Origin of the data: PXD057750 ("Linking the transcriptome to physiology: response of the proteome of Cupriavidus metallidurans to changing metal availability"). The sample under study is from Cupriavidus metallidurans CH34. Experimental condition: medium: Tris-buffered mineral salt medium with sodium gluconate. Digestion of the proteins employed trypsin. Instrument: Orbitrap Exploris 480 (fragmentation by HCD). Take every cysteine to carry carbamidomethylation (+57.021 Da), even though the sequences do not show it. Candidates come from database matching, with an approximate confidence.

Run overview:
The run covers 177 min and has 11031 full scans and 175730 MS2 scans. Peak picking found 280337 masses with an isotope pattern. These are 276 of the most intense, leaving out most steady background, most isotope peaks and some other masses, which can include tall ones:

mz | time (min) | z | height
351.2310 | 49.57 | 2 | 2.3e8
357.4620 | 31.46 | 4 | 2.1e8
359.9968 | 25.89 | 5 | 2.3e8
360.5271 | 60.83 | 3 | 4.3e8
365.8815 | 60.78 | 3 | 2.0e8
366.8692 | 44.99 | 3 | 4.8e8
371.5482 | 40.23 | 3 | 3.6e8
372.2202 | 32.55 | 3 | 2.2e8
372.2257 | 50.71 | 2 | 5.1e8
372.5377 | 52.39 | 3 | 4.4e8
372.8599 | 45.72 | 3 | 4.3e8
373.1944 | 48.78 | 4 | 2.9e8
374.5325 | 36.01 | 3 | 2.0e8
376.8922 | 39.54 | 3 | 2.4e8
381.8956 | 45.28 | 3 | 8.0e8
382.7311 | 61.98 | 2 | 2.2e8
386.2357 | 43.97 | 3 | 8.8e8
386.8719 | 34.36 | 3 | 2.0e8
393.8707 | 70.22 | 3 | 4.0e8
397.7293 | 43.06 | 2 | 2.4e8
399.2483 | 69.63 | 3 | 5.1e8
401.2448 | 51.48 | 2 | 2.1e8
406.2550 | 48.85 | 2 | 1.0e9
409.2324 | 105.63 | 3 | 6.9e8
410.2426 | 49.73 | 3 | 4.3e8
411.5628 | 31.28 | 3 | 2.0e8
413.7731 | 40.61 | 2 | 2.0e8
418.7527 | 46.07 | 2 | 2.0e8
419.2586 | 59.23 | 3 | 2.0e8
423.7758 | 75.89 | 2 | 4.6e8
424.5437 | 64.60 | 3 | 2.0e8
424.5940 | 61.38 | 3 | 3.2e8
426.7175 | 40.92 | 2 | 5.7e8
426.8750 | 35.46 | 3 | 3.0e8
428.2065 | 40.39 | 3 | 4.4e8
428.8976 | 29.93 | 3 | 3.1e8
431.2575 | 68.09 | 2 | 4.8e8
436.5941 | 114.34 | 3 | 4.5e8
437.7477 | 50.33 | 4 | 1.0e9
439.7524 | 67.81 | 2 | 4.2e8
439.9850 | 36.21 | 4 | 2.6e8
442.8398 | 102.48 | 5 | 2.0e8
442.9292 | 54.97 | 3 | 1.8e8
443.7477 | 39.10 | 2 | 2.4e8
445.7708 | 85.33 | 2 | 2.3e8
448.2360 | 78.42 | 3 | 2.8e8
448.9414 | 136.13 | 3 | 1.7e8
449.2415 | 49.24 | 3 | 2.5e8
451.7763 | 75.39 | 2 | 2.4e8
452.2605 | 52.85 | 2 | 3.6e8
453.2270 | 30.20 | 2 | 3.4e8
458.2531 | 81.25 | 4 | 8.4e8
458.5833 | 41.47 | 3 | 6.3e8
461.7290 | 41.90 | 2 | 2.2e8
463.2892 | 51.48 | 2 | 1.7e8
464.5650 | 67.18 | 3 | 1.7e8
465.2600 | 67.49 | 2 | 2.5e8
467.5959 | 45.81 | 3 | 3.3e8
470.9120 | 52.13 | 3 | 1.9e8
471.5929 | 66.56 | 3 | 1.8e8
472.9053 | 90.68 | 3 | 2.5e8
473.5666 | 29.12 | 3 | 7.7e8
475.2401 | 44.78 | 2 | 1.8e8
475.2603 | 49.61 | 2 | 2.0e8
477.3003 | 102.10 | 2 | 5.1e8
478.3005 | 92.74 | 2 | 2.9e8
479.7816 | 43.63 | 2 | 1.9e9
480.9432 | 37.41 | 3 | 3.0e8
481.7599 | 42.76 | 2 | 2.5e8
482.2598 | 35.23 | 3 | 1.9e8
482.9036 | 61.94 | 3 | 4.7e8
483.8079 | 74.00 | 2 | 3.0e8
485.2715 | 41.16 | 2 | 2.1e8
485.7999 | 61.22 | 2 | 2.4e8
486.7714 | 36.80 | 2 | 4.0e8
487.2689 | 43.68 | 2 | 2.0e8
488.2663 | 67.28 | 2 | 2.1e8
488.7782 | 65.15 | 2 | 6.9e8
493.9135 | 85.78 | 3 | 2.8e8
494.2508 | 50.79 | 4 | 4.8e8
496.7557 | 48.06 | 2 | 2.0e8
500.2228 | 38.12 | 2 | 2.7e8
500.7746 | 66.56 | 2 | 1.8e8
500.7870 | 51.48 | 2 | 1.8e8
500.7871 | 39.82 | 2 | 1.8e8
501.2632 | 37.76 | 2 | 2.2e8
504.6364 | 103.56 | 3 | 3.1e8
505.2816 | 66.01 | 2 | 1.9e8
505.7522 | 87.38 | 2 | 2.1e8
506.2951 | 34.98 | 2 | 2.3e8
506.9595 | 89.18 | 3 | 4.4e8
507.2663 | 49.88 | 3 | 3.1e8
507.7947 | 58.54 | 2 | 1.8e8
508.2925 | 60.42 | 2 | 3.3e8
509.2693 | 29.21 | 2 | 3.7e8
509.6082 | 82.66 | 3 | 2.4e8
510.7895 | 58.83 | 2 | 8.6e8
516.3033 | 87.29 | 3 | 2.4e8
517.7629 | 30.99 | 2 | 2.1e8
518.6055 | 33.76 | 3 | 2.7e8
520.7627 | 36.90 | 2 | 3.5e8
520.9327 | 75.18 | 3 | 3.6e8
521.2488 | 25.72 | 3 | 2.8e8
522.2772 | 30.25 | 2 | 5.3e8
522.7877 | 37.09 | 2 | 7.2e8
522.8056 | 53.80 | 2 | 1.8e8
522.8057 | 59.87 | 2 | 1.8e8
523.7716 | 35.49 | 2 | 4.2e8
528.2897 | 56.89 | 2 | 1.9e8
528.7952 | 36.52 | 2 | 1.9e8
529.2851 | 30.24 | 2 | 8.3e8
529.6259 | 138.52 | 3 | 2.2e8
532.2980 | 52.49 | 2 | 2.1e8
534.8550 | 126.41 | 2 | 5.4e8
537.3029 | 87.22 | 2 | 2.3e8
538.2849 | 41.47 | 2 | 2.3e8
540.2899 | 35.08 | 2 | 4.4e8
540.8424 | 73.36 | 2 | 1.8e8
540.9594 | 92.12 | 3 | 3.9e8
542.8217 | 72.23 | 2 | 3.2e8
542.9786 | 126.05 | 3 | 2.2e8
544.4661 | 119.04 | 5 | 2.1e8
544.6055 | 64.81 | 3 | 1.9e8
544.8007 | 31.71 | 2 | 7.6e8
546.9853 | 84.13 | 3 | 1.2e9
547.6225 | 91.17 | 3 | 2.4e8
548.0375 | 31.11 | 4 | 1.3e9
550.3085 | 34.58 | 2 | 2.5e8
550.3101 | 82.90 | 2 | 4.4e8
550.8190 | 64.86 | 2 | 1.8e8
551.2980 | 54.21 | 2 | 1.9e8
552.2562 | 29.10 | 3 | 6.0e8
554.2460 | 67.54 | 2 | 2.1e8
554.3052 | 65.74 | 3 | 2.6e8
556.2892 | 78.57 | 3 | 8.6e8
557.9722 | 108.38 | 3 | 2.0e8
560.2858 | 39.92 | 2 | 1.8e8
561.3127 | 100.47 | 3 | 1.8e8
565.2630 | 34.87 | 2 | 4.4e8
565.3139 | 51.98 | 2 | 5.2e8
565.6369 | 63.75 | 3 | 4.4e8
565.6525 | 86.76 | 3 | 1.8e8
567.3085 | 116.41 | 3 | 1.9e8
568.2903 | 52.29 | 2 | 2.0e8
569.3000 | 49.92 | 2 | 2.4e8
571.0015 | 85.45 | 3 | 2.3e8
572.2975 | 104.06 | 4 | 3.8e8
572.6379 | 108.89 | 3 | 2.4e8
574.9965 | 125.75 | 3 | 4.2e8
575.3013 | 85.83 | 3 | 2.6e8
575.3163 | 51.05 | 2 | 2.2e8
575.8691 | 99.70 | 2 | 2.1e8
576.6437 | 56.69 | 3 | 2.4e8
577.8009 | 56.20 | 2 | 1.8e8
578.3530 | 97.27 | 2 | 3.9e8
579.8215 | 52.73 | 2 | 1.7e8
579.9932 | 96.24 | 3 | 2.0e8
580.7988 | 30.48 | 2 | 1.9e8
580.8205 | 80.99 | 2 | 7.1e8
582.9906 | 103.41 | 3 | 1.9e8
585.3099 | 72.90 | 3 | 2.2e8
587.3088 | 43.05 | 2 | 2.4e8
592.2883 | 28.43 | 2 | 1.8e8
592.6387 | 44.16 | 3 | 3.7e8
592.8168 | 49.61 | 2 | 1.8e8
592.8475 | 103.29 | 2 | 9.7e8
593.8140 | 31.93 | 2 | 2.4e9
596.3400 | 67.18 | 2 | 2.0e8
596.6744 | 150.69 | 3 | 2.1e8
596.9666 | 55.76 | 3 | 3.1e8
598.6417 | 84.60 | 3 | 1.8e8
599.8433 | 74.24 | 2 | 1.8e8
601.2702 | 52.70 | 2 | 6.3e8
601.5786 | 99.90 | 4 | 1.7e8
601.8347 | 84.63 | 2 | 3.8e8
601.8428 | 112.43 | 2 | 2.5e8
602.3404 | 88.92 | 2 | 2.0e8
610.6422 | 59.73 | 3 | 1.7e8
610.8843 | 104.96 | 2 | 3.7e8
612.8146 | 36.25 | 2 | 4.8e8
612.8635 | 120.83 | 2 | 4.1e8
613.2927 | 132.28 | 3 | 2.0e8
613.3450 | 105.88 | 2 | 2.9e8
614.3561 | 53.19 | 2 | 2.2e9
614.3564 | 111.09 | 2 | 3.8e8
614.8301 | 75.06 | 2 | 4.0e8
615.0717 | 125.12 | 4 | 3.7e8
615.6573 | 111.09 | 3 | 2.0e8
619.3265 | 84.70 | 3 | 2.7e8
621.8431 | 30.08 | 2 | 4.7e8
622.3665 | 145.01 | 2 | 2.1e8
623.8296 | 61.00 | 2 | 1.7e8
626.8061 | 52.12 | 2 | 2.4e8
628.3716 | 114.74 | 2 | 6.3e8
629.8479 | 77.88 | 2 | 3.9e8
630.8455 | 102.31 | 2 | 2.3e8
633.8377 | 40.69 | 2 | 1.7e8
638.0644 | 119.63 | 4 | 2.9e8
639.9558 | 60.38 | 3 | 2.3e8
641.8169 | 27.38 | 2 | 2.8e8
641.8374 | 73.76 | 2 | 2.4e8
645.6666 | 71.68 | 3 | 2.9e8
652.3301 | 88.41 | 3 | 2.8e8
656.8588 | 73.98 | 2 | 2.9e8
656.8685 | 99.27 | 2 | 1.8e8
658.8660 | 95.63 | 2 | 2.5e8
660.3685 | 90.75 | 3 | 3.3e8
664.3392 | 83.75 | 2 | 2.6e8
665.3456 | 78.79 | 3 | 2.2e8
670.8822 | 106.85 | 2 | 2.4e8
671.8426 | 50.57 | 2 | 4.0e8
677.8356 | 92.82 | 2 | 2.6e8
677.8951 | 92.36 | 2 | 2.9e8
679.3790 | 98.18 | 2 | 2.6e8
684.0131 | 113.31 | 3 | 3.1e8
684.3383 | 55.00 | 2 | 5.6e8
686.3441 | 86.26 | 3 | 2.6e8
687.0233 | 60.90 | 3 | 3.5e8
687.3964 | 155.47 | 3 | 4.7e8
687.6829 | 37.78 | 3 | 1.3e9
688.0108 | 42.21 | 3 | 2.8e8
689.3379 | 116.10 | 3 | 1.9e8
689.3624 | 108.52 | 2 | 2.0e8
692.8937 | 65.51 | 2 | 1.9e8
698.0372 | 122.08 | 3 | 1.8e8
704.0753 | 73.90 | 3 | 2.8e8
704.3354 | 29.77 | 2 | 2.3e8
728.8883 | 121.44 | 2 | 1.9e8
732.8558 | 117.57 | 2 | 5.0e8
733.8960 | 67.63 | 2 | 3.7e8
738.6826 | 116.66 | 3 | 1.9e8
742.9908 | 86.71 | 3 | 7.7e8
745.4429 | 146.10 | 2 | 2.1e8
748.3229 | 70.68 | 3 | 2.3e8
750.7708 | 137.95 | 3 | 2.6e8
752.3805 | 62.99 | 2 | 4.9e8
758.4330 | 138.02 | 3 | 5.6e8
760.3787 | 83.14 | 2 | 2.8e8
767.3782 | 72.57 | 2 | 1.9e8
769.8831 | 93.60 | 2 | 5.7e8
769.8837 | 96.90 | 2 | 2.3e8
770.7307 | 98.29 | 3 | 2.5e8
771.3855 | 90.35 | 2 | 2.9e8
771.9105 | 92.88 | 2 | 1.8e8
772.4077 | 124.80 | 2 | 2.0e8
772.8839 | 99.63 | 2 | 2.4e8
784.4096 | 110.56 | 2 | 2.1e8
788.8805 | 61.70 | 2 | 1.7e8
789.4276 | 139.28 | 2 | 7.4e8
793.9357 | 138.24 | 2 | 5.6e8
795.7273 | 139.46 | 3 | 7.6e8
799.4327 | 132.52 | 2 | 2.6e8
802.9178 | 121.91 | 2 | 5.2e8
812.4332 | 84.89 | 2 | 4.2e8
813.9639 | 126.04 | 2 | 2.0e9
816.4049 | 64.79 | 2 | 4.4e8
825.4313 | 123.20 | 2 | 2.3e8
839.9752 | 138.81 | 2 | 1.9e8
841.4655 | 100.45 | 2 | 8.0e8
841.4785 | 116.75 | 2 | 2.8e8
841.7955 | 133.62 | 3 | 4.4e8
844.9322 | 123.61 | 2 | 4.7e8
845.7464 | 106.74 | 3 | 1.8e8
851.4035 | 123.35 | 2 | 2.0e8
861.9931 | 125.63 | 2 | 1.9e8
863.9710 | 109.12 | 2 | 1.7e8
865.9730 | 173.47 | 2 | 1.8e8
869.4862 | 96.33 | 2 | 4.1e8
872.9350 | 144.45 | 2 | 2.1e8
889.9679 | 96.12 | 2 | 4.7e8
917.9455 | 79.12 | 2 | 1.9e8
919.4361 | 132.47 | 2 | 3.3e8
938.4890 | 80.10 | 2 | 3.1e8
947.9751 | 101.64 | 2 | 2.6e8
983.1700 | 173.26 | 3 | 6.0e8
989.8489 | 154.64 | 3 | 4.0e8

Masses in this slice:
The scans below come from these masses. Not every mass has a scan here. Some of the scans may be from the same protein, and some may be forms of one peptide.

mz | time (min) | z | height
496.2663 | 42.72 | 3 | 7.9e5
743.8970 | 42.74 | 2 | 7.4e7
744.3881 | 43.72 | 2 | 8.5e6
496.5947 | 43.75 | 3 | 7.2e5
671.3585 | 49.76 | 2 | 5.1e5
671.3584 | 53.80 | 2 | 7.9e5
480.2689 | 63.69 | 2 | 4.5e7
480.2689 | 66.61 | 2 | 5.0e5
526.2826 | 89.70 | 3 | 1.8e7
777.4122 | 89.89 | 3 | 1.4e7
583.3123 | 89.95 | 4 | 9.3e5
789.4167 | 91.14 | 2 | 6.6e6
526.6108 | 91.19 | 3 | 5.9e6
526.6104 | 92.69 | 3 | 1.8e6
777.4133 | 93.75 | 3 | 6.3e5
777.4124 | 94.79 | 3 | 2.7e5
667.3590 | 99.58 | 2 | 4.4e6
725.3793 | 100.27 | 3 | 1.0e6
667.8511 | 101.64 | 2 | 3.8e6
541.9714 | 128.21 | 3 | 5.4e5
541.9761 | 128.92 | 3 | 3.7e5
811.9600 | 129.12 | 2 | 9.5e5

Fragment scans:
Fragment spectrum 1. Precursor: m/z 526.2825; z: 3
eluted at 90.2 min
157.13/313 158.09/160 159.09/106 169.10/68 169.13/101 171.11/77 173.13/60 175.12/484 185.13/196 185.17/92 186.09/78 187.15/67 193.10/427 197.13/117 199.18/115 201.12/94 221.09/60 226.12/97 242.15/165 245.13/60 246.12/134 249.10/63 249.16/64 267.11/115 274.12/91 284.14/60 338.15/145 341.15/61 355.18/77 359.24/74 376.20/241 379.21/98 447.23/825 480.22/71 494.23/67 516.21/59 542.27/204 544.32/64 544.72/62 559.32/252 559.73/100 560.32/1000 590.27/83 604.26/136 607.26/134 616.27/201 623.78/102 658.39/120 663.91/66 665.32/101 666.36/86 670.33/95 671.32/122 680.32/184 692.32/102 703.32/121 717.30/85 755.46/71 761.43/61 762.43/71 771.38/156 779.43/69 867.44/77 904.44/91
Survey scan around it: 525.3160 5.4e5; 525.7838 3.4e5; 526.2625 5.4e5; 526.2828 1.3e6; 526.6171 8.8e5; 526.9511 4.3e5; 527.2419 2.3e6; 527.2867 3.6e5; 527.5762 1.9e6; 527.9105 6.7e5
Fragment assignments: {"175.12": "y1+ +R", "376.20": "y3+ +NS", "447.23": "y4+ +A", "560.32": "y5+ +I", "904.44": "b8+", "158.09": "y1-NH3+", "245.13": "y2-NH3+", "226.12": "b2-H2O+"}
Call: DKLLFDDGIIANSR, 0.90
From: Heavy metal cation tricomponent efflux membrane fusion protein NimB (CzcB-like) (nimB, Q1LBD5)
Another precursor seems to contribute: EHAPWALTQYGFR (3+, m/z 525.93): b2+ 267.11, b3+ 338.15, y3+ 379.21, y4+ 542.27, y5+ 670.33, b6+ 692.32, y6+ 771.38

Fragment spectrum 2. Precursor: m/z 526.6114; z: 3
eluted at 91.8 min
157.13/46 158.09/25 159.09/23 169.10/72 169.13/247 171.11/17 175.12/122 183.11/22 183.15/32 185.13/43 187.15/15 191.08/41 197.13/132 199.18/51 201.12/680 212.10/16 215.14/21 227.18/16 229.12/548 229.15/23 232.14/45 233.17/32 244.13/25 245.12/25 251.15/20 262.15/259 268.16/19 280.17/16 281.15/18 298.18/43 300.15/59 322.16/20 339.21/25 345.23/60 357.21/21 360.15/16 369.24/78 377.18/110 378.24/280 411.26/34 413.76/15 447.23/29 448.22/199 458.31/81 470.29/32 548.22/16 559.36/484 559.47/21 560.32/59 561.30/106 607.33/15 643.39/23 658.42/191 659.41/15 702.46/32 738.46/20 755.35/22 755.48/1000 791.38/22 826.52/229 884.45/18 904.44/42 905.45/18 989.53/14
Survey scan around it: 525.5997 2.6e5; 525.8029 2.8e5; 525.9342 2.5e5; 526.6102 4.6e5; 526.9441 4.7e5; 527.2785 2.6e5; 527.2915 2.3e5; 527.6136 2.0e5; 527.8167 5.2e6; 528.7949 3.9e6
Compared with scan 1, this peptide measures about 0.99 Da heavier. Recurring here: scan 1's b8+ and y1+. Shifted by that mass: that scan's y3+ to 377.18, y4+ to 448.22, y5+ to 561.30.
Fragment assignments: {"175.12": "y1+ +R", "262.15": "y2+ +S", "377.18": "y3+ +N[Deamidated]", "448.22": "y4+ +A", "561.30": "y5+ +I", "281.15": "y5++", "244.13": "b2+ +DK", "357.21": "b3+ +L", "470.29": "b4+ +L", "904.44": "b8+", "158.09": "y1-NH3+", "245.12": "y2-NH3+", "360.15": "y3-NH3+", "339.21": "b3-H2O+"}
Call: DKLLFDDGIIAN[Deamidated]SR, 0.99
From: Heavy metal cation tricomponent efflux membrane fusion protein NimB (CzcB-like) (nimB, Q1LBD5)

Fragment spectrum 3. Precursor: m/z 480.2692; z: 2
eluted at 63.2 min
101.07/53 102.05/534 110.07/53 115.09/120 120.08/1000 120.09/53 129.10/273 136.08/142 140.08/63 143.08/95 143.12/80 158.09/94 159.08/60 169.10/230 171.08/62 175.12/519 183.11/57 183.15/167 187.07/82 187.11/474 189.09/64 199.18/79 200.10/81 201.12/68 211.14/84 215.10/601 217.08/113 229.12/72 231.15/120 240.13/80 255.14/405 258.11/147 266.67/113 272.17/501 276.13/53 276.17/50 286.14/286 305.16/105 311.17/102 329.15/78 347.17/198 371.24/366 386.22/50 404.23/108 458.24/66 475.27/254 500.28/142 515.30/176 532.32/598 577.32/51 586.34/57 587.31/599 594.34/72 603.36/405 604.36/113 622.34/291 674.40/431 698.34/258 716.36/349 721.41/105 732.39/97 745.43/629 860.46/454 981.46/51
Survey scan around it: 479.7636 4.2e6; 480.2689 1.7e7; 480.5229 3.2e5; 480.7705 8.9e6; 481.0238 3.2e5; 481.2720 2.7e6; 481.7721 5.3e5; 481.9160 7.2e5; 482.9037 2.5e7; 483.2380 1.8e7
Fragment assignments: {"175.12": "y1+ +R", "532.32": "y4+ +PLF", "266.67": "y4++", "603.36": "y5+ +A", "674.40": "y6+ +A", "745.43": "y7+ +A", "860.46": "y8+ +D", "215.10": "b2+ +VD", "286.14": "b3+ +A", "158.09": "y1-NH3+", "305.16": "y2-NH3+", "515.30": "y4-NH3+", "586.34": "y5-NH3+", "187.11": "a2+", "115.09": "internal-AA-CO", "143.08": "internal-AA", "159.08": "internal-DA-CO", "169.10": "internal-AP", "183.15": "internal-PL-CO", "187.07": "internal-DA", "211.14": "internal-PL", "240.13": "internal-AAP", "258.11": "internal-DAA", "311.17": "internal-AAAP", "329.15": "internal-DAAA", "120.08": "imm F"}
Call: VDAAAPLFR, 0.99
From: Heavy metal cation tricomponent efflux membrane fusion protein NimB (CzcB-like) (nimB, Q1LBD5)
Another precursor seems to contribute: KFQAFVESEVPR (3+, m/z 479.59): y2+ 272.17, b2+ 276.17, y3+ 371.24, b3+ 404.23, b4+ 475.27, y4+ 500.28, y5+ 587.31, b5+ 622.34, y6+ 716.36, b6+ 721.41

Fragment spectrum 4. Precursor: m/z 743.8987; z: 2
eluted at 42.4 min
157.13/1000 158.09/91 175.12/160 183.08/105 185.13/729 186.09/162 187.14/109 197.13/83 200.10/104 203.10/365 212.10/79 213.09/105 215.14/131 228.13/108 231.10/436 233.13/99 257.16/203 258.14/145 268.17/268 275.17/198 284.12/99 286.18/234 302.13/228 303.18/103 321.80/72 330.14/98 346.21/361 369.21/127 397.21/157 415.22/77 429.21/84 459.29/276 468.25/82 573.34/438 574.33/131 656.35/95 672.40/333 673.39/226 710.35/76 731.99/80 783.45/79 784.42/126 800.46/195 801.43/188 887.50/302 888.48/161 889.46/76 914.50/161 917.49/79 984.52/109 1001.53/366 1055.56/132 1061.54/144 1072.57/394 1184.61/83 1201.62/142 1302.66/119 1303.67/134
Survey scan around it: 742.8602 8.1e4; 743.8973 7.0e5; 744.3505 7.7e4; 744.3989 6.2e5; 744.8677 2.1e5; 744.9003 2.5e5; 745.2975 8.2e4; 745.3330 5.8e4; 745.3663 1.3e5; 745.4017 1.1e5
Fragment assignments: {"275.17": "y2+ +QK", "346.21": "y3+ +A", "459.29": "y4+ +L", "573.34": "y5+ +N", "672.40": "y6+ +V", "800.46": "y7+ +Q", "887.50": "y8+ +S", "1072.57": "y10+ +AN", "1201.62": "y11+ +E", "1302.66": "y12+ +T", "185.13": "b2+ +AL", "286.18": "b3+ +T", "415.22": "b4+ +E", "257.16": "y2-H2O+", "258.14": "y2-NH3+", "268.17": "b3-H2O+", "397.21": "b4-H2O+", "468.25": "b5-H2O+", "157.13": "a2+", "158.09": "internal-AN-CO", "186.09": "internal-AN", "187.14": "internal-LT-CO", "197.13": "internal-LT-H2O", "200.10": "internal-AQ", "203.10": "internal-TE-CO", "213.09": "internal-TE-H2O", "215.14": "internal-LT", "228.13": "internal-QV", "231.10": "internal-TE", "284.12": "internal-TEA-H2O", "302.13": "internal-TEA", "330.14": "internal-NSQ", "429.21": "internal-NSQV", "1303.67": "y12+ isotope"}
Call: ALTEANSQVNLAQK, 0.99
From: Heavy metal cation tricomponent efflux membrane fusion protein NimB (CzcB-like) (nimB, Q1LBD5)

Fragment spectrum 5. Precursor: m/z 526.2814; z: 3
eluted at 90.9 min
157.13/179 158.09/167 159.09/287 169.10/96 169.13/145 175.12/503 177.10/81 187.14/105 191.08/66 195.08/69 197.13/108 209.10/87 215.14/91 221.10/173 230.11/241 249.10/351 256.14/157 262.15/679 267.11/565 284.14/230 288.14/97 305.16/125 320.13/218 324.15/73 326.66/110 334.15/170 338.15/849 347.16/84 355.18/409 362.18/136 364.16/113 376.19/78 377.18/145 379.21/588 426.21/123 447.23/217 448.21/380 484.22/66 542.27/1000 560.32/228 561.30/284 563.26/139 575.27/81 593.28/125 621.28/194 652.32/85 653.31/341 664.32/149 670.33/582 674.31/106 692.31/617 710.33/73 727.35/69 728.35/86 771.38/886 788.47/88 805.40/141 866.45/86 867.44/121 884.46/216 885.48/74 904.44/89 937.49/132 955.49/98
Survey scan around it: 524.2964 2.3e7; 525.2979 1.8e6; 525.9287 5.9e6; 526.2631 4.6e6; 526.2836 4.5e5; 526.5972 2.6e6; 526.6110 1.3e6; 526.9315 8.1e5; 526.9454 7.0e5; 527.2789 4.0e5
The same precursor as scan 1. Recurring here: that scan's b8+, y1+, y3+ and y4+.
Fragment assignments: {"175.12": "y1+ +R", "262.15": "y2+ +S", "376.19": "y3+ +N", "447.23": "y4+ +A", "904.44": "b8+", "158.09": "y1-NH3+"}
Call: DKLLFDDGIIANSR, 0.90
From: Heavy metal cation tricomponent efflux membrane fusion protein NimB (CzcB-like) (nimB, Q1LBD5)
Another precursor seems to contribute: EHAPWALTQYGFR (3+, m/z 525.93): b2+ 267.11, b3+ 338.15, y3+ 379.21, y4+ 542.27, y5+ 670.33, b6+ 692.31, y6+ 771.38, b7+ 805.40, y7+ 884.46, y8+ 955.49

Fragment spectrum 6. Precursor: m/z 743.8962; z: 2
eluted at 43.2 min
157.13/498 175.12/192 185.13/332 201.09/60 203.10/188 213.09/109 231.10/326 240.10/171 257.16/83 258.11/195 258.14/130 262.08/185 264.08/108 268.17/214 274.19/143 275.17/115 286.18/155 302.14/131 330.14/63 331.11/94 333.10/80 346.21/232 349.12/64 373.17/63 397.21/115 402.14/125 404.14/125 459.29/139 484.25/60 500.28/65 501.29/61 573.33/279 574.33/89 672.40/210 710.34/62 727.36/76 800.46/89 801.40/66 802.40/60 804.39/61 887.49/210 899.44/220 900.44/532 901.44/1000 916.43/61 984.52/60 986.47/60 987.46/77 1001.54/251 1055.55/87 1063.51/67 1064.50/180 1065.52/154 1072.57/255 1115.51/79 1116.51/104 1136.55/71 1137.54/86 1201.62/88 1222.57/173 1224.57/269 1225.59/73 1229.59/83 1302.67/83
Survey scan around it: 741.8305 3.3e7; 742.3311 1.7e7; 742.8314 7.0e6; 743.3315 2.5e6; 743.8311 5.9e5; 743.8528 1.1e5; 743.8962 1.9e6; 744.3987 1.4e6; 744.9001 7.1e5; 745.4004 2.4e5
Same precursor as scan 4. Recurring here: that scan's y4+, y5+, y6+, y7+, y8+, y10+, y11+ and y12+.
Fragment assignments: {"346.21": "y3+ +AQK", "459.29": "y4+ +L", "573.33": "y5+ +N", "672.40": "y6+ +V", "800.46": "y7+ +Q", "887.49": "y8+ +S", "1001.54": "y9+ +N", "1072.57": "y10+ +A", "1201.62": "y11+ +E", "1302.67": "y12+ +T", "185.13": "b2+ +AL", "286.18": "b3+ +T", "257.16": "y2-H2O+", "258.14": "y2-NH3+", "984.52": "y9-NH3+", "1055.55": "y10-NH3+", "268.17": "b3-H2O+", "397.21": "b4-H2O+", "157.13": "a2+", "302.14": "internal-TEA", "330.14": "internal-NSQ"}
Call: ALTEANSQVNLAQK, 0.99
From: Heavy metal cation tricomponent efflux membrane fusion protein NimB (CzcB-like) (nimB, Q1LBD5)

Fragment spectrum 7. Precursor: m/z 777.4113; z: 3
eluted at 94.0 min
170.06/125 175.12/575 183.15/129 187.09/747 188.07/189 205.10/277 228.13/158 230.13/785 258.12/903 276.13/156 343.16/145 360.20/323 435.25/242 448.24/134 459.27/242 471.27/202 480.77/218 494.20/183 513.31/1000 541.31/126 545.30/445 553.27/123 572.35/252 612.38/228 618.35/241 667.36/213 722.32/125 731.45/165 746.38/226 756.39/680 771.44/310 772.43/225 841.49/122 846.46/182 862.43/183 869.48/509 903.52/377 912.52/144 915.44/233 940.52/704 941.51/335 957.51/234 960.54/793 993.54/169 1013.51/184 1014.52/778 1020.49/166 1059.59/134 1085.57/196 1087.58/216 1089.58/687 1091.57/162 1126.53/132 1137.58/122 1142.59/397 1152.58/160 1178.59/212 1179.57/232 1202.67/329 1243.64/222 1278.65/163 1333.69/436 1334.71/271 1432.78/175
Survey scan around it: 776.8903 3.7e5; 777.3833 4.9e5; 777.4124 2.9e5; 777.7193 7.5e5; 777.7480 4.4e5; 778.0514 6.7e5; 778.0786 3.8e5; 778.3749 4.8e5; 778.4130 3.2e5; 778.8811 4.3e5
Fragment assignments: {"175.12": "y1+ +R", "360.20": "y3+ +AN", "459.27": "y4+ +V", "572.35": "y5+ +L", "771.44": "y7+ +AQ", "957.51": "y9+ +GE", "1014.52": "y10+ +G", "1085.57": "y11+ +A", "1142.59": "y12+ +G", "1243.64": "y13+ +T", "541.31": "b5+", "756.39": "b8+ +SAG", "869.48": "b9+ +I", "435.25": "b9++", "940.52": "b10+ +A", "1087.58": "b11+ +F", "513.31": "a5+", "841.49": "a9+", "912.52": "a10+", "1059.59": "a11+"}
Call: RAELASAGIAFTGAGGEAQLVANR, 0.99
From: Heavy metal cation tricomponent efflux membrane fusion protein NimB (CzcB-like) (nimB, Q1LBD5)

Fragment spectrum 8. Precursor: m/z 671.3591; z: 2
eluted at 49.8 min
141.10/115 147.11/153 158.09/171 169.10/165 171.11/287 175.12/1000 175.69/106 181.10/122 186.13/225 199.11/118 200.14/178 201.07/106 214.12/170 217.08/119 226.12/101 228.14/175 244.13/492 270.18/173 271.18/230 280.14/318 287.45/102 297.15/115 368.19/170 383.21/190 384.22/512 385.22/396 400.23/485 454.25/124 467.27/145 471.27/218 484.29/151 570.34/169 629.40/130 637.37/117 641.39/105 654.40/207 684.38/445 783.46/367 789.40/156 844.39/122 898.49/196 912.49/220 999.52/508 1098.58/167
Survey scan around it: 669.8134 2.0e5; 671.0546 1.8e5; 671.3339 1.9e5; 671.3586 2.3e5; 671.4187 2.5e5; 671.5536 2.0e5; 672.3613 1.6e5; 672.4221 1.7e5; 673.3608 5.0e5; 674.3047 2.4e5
Fragment assignments: {"175.12": "y1+ +R", "400.23": "y4+ +PGA", "570.34": "y6+ +AV", "684.38": "y7+ +N", "783.46": "y8+ +V", "912.49": "y9+ +E", "999.52": "y10+ +S", "1098.58": "y11+ +V", "244.13": "b3+ +SGV", "158.09": "y1-NH3+", "383.21": "y4-NH3+", "226.12": "b3-H2O+", "171.11": "internal-AV", "186.13": "internal-VN-CO", "214.12": "internal-VN", "217.08": "internal-SE", "384.22": "internal-VNAV"}
Call: SGVVSEVNAVPGAR, 0.99
From: Heavy metal cation tricomponent efflux membrane fusion protein NimB (CzcB-like) (nimB, Q1LBD5)

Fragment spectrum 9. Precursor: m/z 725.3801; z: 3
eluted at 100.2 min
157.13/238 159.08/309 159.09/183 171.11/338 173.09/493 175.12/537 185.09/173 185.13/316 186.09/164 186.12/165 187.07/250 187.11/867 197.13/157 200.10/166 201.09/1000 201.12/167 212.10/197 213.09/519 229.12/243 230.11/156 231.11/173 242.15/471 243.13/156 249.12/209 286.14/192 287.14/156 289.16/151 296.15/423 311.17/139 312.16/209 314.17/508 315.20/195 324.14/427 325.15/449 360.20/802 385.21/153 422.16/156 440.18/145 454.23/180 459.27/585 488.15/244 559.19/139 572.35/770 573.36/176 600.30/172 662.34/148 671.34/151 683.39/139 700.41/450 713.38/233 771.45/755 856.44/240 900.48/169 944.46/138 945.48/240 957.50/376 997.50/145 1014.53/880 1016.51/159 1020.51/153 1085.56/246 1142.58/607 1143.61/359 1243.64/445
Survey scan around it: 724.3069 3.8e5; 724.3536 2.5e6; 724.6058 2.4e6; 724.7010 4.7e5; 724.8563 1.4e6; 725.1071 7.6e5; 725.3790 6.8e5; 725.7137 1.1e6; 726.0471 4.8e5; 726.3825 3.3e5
Against scan 7, this peptide measures about 156.09 Da lighter. The peaks in common include scan 7's y4+, y5+, y7+, y9+, y10+, y11+, y12+ and y13+. Shifted by that mass: that scan's b5+ to 385.21 (b4+ here), b8+ to 600.30 (b7+ here), b9+ to 713.38 (b8+ here).
Fragment assignments: {"175.12": "y1+ +R", "289.16": "y2+ +N", "360.20": "y3+ +A", "459.27": "y4+ +V", "572.35": "y5+ +L", "700.41": "y6+ +Q", "771.45": "y7+ +A", "900.48": "y8+ +E", "957.50": "y9+ +G", "1014.53": "y10+ +G", "1085.56": "y11+ +A", "1142.58": "y12+ +G", "1243.64": "y13+ +T", "201.09": "b2+ +AE", "314.17": "b3+ +L", "385.21": "b4+ +A", "600.30": "b7+ +SAG", "713.38": "b8+ +I", "683.39": "y6-NH3+", "997.50": "y10-NH3+", "454.23": "b5-H2O+", "173.09": "a2+", "157.13": "internal-LA-CO", "159.08": "internal-AS", "171.11": "internal-GI", "185.13": "internal-LA", "186.09": "internal-AN", "187.07": "internal-GE", "200.10": "internal-AQ", "212.10": "internal-ASA-H2O", "230.11": "internal-ASA", "231.11": "internal-FT-H2O", "242.15": "internal-QL", "243.13": "internal-EL", "249.12": "internal-FT", "287.14": "internal-ASAG"}
Call: AELASAGIAFTGAGGEAQLVANR, 0.99
From: Heavy metal cation tricomponent efflux membrane fusion protein NimB (CzcB-like) (nimB, Q1LBD5)

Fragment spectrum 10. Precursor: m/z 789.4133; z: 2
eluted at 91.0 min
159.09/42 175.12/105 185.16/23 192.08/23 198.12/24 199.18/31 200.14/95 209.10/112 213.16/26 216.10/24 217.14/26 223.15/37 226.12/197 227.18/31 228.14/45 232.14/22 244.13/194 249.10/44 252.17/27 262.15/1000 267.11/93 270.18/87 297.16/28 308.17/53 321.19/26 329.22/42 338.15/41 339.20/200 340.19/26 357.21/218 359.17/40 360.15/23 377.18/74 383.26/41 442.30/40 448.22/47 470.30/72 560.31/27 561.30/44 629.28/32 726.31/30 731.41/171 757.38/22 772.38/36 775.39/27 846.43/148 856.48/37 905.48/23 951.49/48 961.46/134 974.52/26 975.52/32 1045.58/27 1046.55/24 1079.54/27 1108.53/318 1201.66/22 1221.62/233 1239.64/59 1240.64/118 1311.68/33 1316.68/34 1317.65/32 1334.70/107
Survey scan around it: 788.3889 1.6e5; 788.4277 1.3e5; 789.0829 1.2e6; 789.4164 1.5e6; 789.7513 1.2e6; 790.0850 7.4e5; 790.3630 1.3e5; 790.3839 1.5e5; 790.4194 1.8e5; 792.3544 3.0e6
Same neutral mass as scan 2, in a different charge state. Recurring here: that scan's b2+, b3+, b4+, y1+, y2+, y3+, y4+ and y5+.
Fragment assignments: {"175.12": "y1+ +R", "262.15": "y2+ +S", "377.18": "y3+ +N[Deamidated]", "448.22": "y4+ +A", "561.30": "y5+ +I", "731.41": "y7+ +GI", "846.43": "y8+ +D", "961.46": "y9+ +D", "1108.53": "y10+ +F", "1221.62": "y11+ +L", "1334.70": "y12+ +L", "244.13": "b2+ +DK", "357.21": "b3+ +L", "470.30": "b4+ +L", "1201.66": "b11+", "1316.68": "b12+ +N[Deamidated]", "359.17": "y3-H2O+", "360.15": "y3-NH3+", "1317.65": "y12-NH3+", "226.12": "b2-H2O+", "339.20": "b3-H2O+", "340.19": "b3-NH3+", "329.22": "a3+", "442.30": "a4+", "199.18": "internal-LL-CO", "227.18": "internal-LL"}
Call: DKLLFDDGIIAN[Deamidated]SR, 0.99
From: Heavy metal cation tricomponent efflux membrane fusion protein NimB (CzcB-like) (nimB, Q1LBD5)

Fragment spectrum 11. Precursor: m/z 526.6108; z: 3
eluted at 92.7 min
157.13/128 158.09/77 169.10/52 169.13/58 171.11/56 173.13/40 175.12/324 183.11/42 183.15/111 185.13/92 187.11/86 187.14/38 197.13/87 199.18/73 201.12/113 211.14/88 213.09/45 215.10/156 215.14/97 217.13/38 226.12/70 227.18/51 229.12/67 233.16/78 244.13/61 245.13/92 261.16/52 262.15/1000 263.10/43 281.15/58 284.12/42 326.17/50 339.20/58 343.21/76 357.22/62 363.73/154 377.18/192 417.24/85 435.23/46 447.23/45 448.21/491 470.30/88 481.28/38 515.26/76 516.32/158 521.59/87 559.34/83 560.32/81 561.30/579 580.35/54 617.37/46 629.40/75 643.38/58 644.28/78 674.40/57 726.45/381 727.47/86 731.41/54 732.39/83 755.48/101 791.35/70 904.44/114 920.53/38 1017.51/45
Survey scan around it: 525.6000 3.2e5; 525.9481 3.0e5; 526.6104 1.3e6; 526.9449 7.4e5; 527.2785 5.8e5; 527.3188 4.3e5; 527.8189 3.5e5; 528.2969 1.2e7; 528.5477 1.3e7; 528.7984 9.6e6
The same neutral mass as scan 10, at another charge, but 2 min later. Shared peaks include that scan's b3+, b4+, y1+, y2+, y3+, y4+, y5+ and y7+.
Fragment assignments: {"175.12": "y1+ +R", "262.15": "y2+ +S", "377.18": "y3+ +N[Deamidated]", "448.21": "y4+ +A", "561.30": "y5+ +I", "281.15": "y5++", "731.41": "y7+ +GI", "244.13": "b2+ +DK", "357.22": "b3+ +L", "470.30": "b4+ +L", "617.37": "b5+ +F", "732.39": "b6+ +D", "904.44": "b8+ +DG", "1017.51": "b9+ +I", "158.09": "y1-NH3+", "245.13": "y2-NH3+", "226.12": "b2-H2O+", "339.20": "b3-H2O+", "157.13": "internal-IA-CO", "171.11": "internal-GI", "185.13": "internal-IA", "199.18": "internal-LL-CO", "227.18": "internal-LL", "233.16": "internal-LF-CO", "261.16": "internal-LF", "263.10": "internal-FD"}
Call: DKLLFDDGIIAN[Deamidated]SR, 0.99
From: Heavy metal cation tricomponent efflux membrane fusion protein NimB (CzcB-like) (nimB, Q1LBD5)

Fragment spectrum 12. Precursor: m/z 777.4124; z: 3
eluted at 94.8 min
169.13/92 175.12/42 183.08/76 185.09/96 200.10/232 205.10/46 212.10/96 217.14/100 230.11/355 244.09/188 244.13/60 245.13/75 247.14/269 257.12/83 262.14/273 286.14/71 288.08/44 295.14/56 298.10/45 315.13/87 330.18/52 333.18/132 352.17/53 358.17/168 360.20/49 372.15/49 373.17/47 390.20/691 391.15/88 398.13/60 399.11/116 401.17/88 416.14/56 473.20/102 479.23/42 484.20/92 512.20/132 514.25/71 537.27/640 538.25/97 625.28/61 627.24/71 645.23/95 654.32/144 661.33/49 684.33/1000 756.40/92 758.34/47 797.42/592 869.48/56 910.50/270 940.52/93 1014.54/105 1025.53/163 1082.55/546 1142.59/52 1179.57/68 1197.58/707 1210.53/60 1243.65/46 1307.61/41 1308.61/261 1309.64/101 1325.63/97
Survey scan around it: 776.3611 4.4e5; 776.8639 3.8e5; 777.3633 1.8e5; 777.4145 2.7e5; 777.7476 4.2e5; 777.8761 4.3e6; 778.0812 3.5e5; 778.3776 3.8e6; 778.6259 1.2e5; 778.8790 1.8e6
Same precursor as scan 7. The peaks in common include that scan's b8+, b9+, b10+, y1+, y3+, y10+, y12+ and y13+.
Fragment assignments: {"175.12": "y1+ +R", "360.20": "y3+ +AN", "1014.54": "y10+", "1142.59": "y12+ +GA", "1243.65": "y13+ +T", "756.40": "b8+", "869.48": "b9+ +I", "940.52": "b10+ +A"}
Call: RAELASAGIAFTGAGGEAQLVANR, 0.90
From: Heavy metal cation tricomponent efflux membrane fusion protein NimB (CzcB-like) (nimB, Q1LBD5)
Another precursor seems to contribute: TGAQDGDIIFFGADK (2+, m/z 777.88): b3+ 230.11, y2+ 262.14, y3+ 333.18, b4+ 358.17, y4+ 390.20, b5+ 473.20, y5+ 537.27, y6+ 684.33, b8+ 758.34, y7+ 797.42, y8+ 910.50, y9+ 1025.53, y10+ 1082.55, y11+ 1197.58, y12+ 1325.63

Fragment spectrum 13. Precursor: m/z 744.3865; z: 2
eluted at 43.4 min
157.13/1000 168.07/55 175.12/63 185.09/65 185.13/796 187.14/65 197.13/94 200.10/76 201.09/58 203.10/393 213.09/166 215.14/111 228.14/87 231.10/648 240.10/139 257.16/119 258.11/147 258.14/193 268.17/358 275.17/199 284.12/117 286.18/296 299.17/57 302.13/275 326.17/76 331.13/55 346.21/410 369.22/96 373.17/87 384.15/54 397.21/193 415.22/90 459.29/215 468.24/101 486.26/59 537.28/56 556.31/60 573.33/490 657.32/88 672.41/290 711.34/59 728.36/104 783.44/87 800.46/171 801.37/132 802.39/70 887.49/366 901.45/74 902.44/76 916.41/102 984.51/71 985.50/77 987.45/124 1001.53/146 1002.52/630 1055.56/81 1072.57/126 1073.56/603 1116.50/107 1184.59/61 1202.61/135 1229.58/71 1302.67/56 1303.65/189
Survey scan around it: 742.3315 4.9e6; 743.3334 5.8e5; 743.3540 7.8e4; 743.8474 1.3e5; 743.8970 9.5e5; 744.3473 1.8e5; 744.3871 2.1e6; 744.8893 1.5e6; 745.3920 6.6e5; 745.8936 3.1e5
Against scan 4, the neutral mass is about 0.98 Da heavier. The peaks in common include scan 4's b4+, y2+, y3+, y4+, y5+, y6+, y7+ and y8+. Moved by the same mass: that scan's y10+ to 1073.56, y11+ to 1202.61, y12+ to 1303.65.
Fragment assignments: {"275.17": "y2+ +QK", "346.21": "y3+ +A", "459.29": "y4+ +L", "573.33": "y5+ +N", "672.41": "y6+ +V", "800.46": "y7+ +Q", "887.49": "y8+ +S", "1002.52": "y9+ +N[Deamidated]", "1073.56": "y10+ +A", "537.28": "y10++", "1202.61": "y11+ +E", "1303.65": "y12+ +T", "185.13": "b2+ +AL", "286.18": "b3+ +T", "415.22": "b4+ +E", "486.26": "b5+ +A", "257.16": "y2-H2O+", "258.14": "y2-NH3+", "556.31": "y5-NH3+", "783.44": "y7-NH3+", "984.51": "y9-H2O+", "985.50": "y9-NH3+", "1055.56": "y10-H2O+", "1184.59": "y11-H2O+", "268.17": "b3-H2O+", "397.21": "b4-H2O+", "468.24": "b5-H2O+", "157.13": "a2+", "187.14": "internal-LT-CO", "197.13": "internal-LT-H2O", "200.10": "internal-AQ", "201.09": "internal-EA", "203.10": "internal-TE-CO", "213.09": "internal-TE-H2O", "215.14": "internal-LT", "228.14": "internal-QV", "231.10": "internal-TE", "284.12": "internal-TEA-H2O", "299.17": "internal-NLA", "302.13": "internal-TEA", "331.13": "internal-N[Deamidated]SQ"}
Call: ALTEAN[Deamidated]SQVNLAQK, 0.99
From: Heavy metal cation tricomponent efflux membrane fusion protein NimB (CzcB-like) (nimB, Q1LBD5)

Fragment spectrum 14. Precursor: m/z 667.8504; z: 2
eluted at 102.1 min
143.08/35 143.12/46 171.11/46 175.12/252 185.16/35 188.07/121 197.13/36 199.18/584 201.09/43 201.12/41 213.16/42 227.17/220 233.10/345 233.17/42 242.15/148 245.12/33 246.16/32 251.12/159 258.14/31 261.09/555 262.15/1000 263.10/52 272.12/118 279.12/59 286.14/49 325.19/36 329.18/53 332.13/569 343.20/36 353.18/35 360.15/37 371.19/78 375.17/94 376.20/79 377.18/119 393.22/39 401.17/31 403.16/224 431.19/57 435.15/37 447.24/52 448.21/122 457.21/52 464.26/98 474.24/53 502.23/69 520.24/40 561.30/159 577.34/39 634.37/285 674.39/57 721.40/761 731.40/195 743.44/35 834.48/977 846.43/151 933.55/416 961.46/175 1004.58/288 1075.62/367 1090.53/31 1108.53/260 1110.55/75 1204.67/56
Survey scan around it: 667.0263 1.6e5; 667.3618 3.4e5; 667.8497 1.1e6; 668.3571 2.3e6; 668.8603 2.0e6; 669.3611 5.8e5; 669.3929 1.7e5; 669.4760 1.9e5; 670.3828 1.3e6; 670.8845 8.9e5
Compared with scan 11, this peptide measures about 243.12 Da lighter. Recurring here: scan 11's y1+, y2+, y3+, y4+, y5+ and y7+. Shifted by that mass: scan 11's b4+ to 227.17 (b2+ here).
Fragment assignments: {"175.12": "y1+ +R", "262.15": "y2+ +S", "377.18": "y3+ +N[Deamidated]", "448.21": "y4+ +A", "561.30": "y5+ +I", "674.39": "y6+ +I", "731.40": "y7+ +G", "846.43": "y8+ +D", "961.46": "y9+ +D", "1108.53": "y10+ +F", "227.17": "b2+ +LL", "245.12": "y2-NH3+", "360.15": "y3-NH3+", "431.19": "y4-NH3+", "329.18": "y6-NH3++", "199.18": "a2+", "286.14": "internal-DGI", "401.17": "internal-DDGI", "435.15": "internal-FDDG"}
Call: LLFDDGIIAN[Deamidated]SR, 0.99
From: Heavy metal cation tricomponent efflux membrane fusion protein NimB (CzcB-like) (nimB, Q1LBD5)

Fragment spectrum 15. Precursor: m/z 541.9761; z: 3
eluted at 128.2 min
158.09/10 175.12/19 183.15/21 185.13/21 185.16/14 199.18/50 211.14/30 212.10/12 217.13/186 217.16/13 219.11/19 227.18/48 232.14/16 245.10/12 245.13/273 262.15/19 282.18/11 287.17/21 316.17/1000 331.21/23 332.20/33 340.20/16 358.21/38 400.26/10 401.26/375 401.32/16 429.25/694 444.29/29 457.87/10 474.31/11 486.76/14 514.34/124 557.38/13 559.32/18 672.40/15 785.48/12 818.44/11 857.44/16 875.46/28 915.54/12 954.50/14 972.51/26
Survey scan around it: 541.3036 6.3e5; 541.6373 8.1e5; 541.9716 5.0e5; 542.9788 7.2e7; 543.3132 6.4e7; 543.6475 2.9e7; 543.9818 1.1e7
Fragment assignments: {"175.12": "y1+ +R", "232.14": "y2+ +G", "331.21": "y3+ +V", "444.29": "y4+ +L", "557.38": "y5+ +L", "672.40": "y6+ +D", "785.48": "y7+ +L", "158.09": "y1-NH3+", "185.16": "a2+"}
Call: IVDPNAVELDLLVGR selected as M+1, 0.90
From: Heavy metal cation tricomponent efflux membrane fusion protein NimB (CzcB-like) (nimB, Q1LBD5)

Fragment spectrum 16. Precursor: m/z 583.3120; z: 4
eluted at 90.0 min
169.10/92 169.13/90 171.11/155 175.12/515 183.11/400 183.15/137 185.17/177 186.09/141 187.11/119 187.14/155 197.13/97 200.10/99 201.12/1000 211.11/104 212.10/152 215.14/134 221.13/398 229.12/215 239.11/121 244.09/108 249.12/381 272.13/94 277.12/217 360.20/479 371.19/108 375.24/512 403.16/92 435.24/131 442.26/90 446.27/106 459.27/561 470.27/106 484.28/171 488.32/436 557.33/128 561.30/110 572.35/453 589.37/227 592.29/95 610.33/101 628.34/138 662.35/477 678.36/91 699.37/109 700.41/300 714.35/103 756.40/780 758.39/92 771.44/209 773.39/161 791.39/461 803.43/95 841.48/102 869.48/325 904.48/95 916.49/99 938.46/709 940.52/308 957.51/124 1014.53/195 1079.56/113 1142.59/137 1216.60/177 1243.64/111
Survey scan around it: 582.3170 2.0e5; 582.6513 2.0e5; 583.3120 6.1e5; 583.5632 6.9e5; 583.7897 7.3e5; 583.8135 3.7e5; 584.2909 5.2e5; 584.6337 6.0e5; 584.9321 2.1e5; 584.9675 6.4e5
The same neutral mass as scan 12, in a different charge state, but 5 min earlier. Recurring here: that scan's b8+, b9+, b10+, y1+, y3+, y10+, y12+ and y13+.
Fragment assignments: {"175.12": "y1+ +R", "360.20": "y3+ +AN", "459.27": "y4+ +V", "572.35": "y5+ +L", "700.41": "y6+ +Q", "771.44": "y7+ +A", "957.51": "y9+ +GE", "1014.53": "y10+ +G", "1142.59": "y12+ +GA", "1243.64": "y13+ +T", "470.27": "b4+", "628.34": "b6+ +AS", "699.37": "b7+ +A", "756.40": "b8+ +G", "869.48": "b9+ +I", "435.24": "b9++", "940.52": "b10+ +A", "272.13": "y2-NH3+", "610.33": "b6-H2O+", "678.36": "b15-H2O++", "841.48": "a9+", "186.09": "internal-GAG", "244.09": "internal-GGE"}
Call: RAELASAGIAFTGAGGEAQLVANR, 0.99
From: Heavy metal cation tricomponent efflux membrane fusion protein NimB (CzcB-like) (nimB, Q1LBD5)
Another precursor seems to contribute: EVFETDWIK (2+, m/z 583.79): b2+ 229.12, y3+ 446.27, y4+ 561.30, y5+ 662.35, y6+ 791.39, y7+ 938.46

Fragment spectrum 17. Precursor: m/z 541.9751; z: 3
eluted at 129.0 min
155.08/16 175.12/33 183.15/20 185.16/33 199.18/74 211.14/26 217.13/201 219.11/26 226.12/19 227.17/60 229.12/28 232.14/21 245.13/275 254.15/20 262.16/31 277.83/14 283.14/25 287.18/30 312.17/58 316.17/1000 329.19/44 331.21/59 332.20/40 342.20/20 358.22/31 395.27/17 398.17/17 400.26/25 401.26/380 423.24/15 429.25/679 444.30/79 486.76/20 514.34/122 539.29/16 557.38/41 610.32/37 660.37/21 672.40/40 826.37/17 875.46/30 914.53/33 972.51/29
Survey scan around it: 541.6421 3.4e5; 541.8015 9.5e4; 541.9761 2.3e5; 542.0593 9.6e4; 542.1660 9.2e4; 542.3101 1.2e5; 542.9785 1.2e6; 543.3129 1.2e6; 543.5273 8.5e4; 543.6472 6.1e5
Fragment assignments: {"175.12": "y1+ +R", "232.14": "y2+ +G", "331.21": "y3+ +V", "444.30": "y4+ +L", "557.38": "y5+ +L", "672.40": "y6+ +D", "914.53": "y8+ +EL", "539.29": "b5+", "610.32": "b6+ +A", "185.16": "a2+"}
Call: IVDPNAVELDLLVGR selected as M+1, 0.90
From: Heavy metal cation tricomponent efflux membrane fusion protein NimB (CzcB-like) (nimB, Q1LBD5)

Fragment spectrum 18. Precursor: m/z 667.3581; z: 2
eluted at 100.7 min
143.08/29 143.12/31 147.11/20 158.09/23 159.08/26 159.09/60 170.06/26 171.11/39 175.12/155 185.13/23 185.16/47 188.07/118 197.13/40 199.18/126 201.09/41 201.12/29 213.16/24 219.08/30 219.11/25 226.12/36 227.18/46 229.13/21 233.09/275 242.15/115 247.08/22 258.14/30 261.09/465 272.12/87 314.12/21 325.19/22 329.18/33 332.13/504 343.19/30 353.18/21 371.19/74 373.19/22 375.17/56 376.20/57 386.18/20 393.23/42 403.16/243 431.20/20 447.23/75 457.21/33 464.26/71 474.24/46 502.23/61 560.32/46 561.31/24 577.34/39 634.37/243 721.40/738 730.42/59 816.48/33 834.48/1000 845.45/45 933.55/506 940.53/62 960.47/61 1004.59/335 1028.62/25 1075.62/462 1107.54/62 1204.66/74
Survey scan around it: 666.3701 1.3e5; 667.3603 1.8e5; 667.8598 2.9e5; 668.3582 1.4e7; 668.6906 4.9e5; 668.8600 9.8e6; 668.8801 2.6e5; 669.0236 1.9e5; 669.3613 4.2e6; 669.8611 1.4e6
Relative to scan 14, the neutral mass is about 0.98 Da lighter. The peaks in common include scan 14's b2+ and y1+. Moved by the same mass: that scan's y3+ to 376.20, y4+ to 447.23, y5+ to 560.32, y7+ to 730.42, y8+ to 845.45.
Fragment assignments: {"175.12": "y1+ +R", "376.20": "y3+ +NS", "447.23": "y4+ +A", "560.32": "y5+ +I", "730.42": "y7+ +GI", "845.45": "y8+ +D", "960.47": "y9+ +D", "1107.54": "y10+ +F", "227.18": "b2+ +LL", "158.09": "y1-NH3+", "940.53": "b9-H2O+", "199.18": "a2+"}
Call: LLFDDGIIANSR, 0.90
From: Heavy metal cation tricomponent efflux membrane fusion protein NimB (CzcB-like) (nimB, Q1LBD5)

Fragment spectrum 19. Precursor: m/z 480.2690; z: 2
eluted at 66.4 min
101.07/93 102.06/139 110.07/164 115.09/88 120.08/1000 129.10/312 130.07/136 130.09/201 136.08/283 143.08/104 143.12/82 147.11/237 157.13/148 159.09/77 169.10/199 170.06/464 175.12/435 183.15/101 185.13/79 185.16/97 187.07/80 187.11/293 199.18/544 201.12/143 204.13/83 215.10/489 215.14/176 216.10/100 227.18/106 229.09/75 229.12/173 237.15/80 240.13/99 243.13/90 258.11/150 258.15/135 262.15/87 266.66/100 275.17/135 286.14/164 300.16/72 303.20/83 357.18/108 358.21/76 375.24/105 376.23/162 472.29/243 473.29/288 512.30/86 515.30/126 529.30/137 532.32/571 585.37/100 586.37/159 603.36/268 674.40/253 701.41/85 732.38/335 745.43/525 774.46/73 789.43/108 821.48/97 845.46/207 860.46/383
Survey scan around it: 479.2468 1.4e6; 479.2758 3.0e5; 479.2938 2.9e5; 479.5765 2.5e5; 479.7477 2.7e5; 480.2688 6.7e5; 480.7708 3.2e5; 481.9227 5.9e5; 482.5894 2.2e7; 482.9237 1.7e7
Same precursor as scan 3, but 3 min later. The peaks in common include that scan's b3+, y1+, y4+, y4++, y5+, y6+, y7+ and y8+.
Fragment assignments: {"175.12": "y1+ +R", "532.32": "y4+ +PLF", "266.66": "y4++", "603.36": "y5+ +A", "674.40": "y6+ +A", "745.43": "y7+ +A", "860.46": "y8+ +D", "215.10": "b2+ +VD", "286.14": "b3+ +A", "357.18": "b4+ +A", "187.11": "a2+", "258.15": "a3+", "240.13": "internal-AAP", "258.11": "internal-DAA", "358.21": "internal-PLF", "120.08": "imm F"}
Call: VDAAAPLFR, 0.99
From: Heavy metal cation tricomponent efflux membrane fusion protein NimB (CzcB-like) (nimB, Q1LBD5)

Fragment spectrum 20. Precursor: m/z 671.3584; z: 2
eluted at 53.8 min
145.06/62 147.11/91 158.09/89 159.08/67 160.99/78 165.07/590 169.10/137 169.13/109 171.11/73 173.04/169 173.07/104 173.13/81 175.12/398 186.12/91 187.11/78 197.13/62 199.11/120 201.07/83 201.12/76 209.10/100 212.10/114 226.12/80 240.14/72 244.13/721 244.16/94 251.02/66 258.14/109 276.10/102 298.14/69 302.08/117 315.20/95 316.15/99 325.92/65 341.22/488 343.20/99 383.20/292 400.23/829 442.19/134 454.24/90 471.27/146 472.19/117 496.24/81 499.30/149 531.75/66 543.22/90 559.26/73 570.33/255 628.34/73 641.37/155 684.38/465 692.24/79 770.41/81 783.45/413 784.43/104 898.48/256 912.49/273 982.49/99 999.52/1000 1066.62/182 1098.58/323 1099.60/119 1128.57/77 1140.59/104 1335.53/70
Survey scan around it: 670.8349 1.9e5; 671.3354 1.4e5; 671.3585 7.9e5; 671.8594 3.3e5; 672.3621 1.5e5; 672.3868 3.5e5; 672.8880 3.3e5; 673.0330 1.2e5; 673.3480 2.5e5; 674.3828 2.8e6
The same precursor as scan 8, but 4 min later. The peaks in common include scan 8's y1+, y4+, y6+, y7+, y8+, y9+, y10+ and y11+.
Fragment assignments: {"175.12": "y1+ +R", "400.23": "y4+ +PGA", "499.30": "y5+ +V", "570.33": "y6+ +A", "684.38": "y7+ +N", "783.45": "y8+ +V", "912.49": "y9+ +E", "999.52": "y10+ +S", "1098.58": "y11+ +V", "145.06": "b2+ +SG", "244.13": "b3+ +V", "343.20": "b4+ +V", "158.09": "y1-NH3+", "383.20": "y4-NH3+", "982.49": "y10-NH3+", "226.12": "b3-H2O+", "315.20": "a4+", "169.10": "internal-VS-H2O", "169.13": "internal-VP-CO", "171.11": "internal-AV", "187.11": "internal-VS", "197.13": "internal-VP", "298.14": "internal-VSE-H2O", "316.15": "internal-VSE"}
Call: SGVVSEVNAVPGAR, 0.99
From: Heavy metal cation tricomponent efflux membrane fusion protein NimB (CzcB-like) (nimB, Q1LBD5)

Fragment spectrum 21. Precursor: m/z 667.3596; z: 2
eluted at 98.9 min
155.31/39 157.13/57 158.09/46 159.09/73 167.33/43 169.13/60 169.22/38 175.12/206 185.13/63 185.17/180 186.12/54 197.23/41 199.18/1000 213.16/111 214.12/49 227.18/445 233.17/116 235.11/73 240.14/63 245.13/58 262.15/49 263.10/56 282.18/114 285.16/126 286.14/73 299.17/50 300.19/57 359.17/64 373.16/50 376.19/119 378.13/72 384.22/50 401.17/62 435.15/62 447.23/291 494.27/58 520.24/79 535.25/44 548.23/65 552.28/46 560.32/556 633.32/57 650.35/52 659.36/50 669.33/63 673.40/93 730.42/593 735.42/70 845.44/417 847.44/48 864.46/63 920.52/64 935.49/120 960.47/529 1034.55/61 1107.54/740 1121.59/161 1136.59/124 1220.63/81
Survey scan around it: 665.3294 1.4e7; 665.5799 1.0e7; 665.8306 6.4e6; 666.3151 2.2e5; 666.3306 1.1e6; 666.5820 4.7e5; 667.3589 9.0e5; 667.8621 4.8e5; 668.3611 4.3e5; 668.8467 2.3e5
Same precursor as scan 18, but 2 min earlier. Shared peaks include scan 18's y1+, y3+, y4+, y5+, y7+, y8+, y9+ and y10+.
Fragment assignments: {"175.12": "y1+ +R", "262.15": "y2+ +S", "376.19": "y3+ +N", "447.23": "y4+ +A", "560.32": "y5+ +I", "673.40": "y6+ +I", "730.42": "y7+ +G", "845.44": "y8+ +D", "960.47": "y9+ +D", "1107.54": "y10+ +F", "1220.63": "y11+ +L", "227.18": "b2+ +LL", "158.09": "y1-NH3+", "245.13": "y2-NH3+", "359.17": "y3-NH3+", "199.18": "a2+", "157.13": "internal-IA-CO", "185.13": "internal-IA", "235.11": "internal-FD-CO", "263.10": "internal-FD", "286.14": "internal-DGI", "378.13": "internal-FDD", "401.17": "internal-DDGI", "435.15": "internal-FDDG"}
Call: LLFDDGIIANSR, 0.99
From: Heavy metal cation tricomponent efflux membrane fusion protein NimB (CzcB-like) (nimB, Q1LBD5)
Another precursor seems to contribute: VLSVAELQGYVR (2+, m/z 667.38): b2+ 213.16, b3+ 300.19, y4+ 494.27, y6+ 735.42, y7+ 864.46, y8+ 935.49, y10+ 1121.59

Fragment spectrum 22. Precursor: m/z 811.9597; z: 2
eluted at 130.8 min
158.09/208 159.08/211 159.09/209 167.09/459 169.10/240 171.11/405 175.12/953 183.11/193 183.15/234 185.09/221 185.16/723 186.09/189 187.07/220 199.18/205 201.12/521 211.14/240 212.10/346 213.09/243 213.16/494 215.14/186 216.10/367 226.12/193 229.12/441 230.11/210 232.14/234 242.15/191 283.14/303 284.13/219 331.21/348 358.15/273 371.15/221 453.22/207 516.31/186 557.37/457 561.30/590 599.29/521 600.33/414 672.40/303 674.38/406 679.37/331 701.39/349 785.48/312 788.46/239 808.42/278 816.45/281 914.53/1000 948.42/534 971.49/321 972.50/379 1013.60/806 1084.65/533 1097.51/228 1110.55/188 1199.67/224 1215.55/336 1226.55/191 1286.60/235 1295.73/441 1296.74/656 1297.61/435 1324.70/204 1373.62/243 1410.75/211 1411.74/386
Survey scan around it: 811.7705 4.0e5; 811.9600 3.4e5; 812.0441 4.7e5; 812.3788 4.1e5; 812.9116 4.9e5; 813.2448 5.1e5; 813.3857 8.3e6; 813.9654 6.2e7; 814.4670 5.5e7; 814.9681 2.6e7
Fragment assignments: {"175.12": "y1+ +R", "232.14": "y2+ +G", "331.21": "y3+ +V", "557.37": "y5+ +LL", "672.40": "y6+ +D", "785.48": "y7+ +L", "914.53": "y8+ +E", "1013.60": "y9+ +V", "1295.73": "y12+ +PNA", "1410.75": "y13+ +D", "213.16": "b2+ +IV", "158.09": "y1-NH3+", "185.16": "a2+", "283.14": "internal-PNA", "1296.74": "y12+ isotope"}
Call: IVDPNAVELDLLVGR, 0.99
From: Heavy metal cation tricomponent efflux membrane fusion protein NimB (CzcB-like) (nimB, Q1LBD5)

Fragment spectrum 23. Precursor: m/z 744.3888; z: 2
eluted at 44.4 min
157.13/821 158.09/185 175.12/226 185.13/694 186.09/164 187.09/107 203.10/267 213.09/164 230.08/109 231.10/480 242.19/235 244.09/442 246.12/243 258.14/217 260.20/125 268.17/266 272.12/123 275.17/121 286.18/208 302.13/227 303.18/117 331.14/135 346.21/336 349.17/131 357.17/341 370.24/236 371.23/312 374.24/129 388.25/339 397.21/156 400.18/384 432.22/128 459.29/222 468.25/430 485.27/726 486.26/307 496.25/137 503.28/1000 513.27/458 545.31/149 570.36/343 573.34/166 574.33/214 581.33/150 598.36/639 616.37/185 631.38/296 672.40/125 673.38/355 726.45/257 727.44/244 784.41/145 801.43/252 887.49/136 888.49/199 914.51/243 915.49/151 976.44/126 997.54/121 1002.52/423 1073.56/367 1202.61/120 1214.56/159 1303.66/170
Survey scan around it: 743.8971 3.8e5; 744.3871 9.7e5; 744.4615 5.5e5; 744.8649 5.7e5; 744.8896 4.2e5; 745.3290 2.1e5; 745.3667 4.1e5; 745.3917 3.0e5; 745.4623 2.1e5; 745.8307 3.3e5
Same precursor as scan 13. Recurring here: scan 13's y4+, y5+, y6+, y8+, y9+, y10+, y11+ and y12+.
Fragment assignments: {"275.17": "y2+ +QK", "346.21": "y3+ +A", "459.29": "y4+ +L", "573.34": "y5+ +N", "672.40": "y6+ +V", "887.49": "y8+ +SQ", "1002.52": "y9+ +N[Deamidated]", "1073.56": "y10+ +A", "1202.61": "y11+ +E", "1303.66": "y12+ +T", "185.13": "b2+ +AL", "286.18": "b3+ +T", "486.26": "b5+ +EA", "258.14": "y2-NH3+", "268.17": "b3-H2O+", "397.21": "b4-H2O+", "468.25": "b5-H2O+", "157.13": "a2+", "302.13": "internal-TEA"}
Call: ALTEAN[Deamidated]SQVNLAQK, 0.65; alternatively ALTEANSQVN[Deamidated]LAQK, 0.25; alternatively ALTEANSQ[Deamidated]VNLAQK, 0.10
Localization is not certain.
From: Heavy metal cation tricomponent efflux membrane fusion protein NimB (CzcB-like) (nimB, Q1LBD5)

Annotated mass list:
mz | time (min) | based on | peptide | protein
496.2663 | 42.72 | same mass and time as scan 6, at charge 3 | ALTEANSQVNLAQK | nimB
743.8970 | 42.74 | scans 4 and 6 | ALTEANSQVNLAQK | nimB
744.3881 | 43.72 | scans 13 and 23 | ALTEAN[Deamidated]SQVNLAQK | nimB
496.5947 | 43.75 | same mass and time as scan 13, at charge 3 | ALTEAN[Deamidated]SQVNLAQK | nimB
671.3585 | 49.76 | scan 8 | SGVVSEVNAVPGAR | nimB
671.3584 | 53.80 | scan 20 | SGVVSEVNAVPGAR | nimB
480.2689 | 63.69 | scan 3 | VDAAAPLFR | nimB
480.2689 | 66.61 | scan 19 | VDAAAPLFR | nimB
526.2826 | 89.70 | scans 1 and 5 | DKLLFDDGIIANSR | nimB
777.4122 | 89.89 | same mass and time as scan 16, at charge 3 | RAELASAGIAFTGAGGEAQLVANR | nimB
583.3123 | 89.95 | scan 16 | RAELASAGIAFTGAGGEAQLVANR | nimB
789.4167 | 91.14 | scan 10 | DKLLFDDGIIAN[Deamidated]SR | nimB
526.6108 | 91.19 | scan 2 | DKLLFDDGIIAN[Deamidated]SR | nimB
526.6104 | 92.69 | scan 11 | DKLLFDDGIIAN[Deamidated]SR | nimB
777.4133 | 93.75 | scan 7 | RAELASAGIAFTGAGGEAQLVANR | nimB
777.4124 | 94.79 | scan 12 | RAELASAGIAFTGAGGEAQLVANR | nimB
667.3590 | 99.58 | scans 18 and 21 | LLFDDGIIANSR | nimB
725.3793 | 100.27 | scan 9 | AELASAGIAFTGAGGEAQLVANR | nimB
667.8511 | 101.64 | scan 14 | LLFDDGIIAN[Deamidated]SR | nimB
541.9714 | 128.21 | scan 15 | IVDPNAVELDLLVGR selected as M+1 | nimB
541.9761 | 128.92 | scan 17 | IVDPNAVELDLLVGR selected as M+1 | nimB
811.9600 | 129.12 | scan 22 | IVDPNAVELDLLVGR | nimB

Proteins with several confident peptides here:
- Scans 1, 2, 3, 4, 5, 6, 7, 8, 9, 10, 11, 12, 13, 14, 15, 16, 17, 18, 19, 20, 21, 22 and 23: 8 peptides of Heavy metal cation tricomponent efflux membrane fusion protein NimB (CzcB-like) (nimB, Q1LBD5). These scans cover residues 116-129, 134-147 and 166-227 of its 366 residues.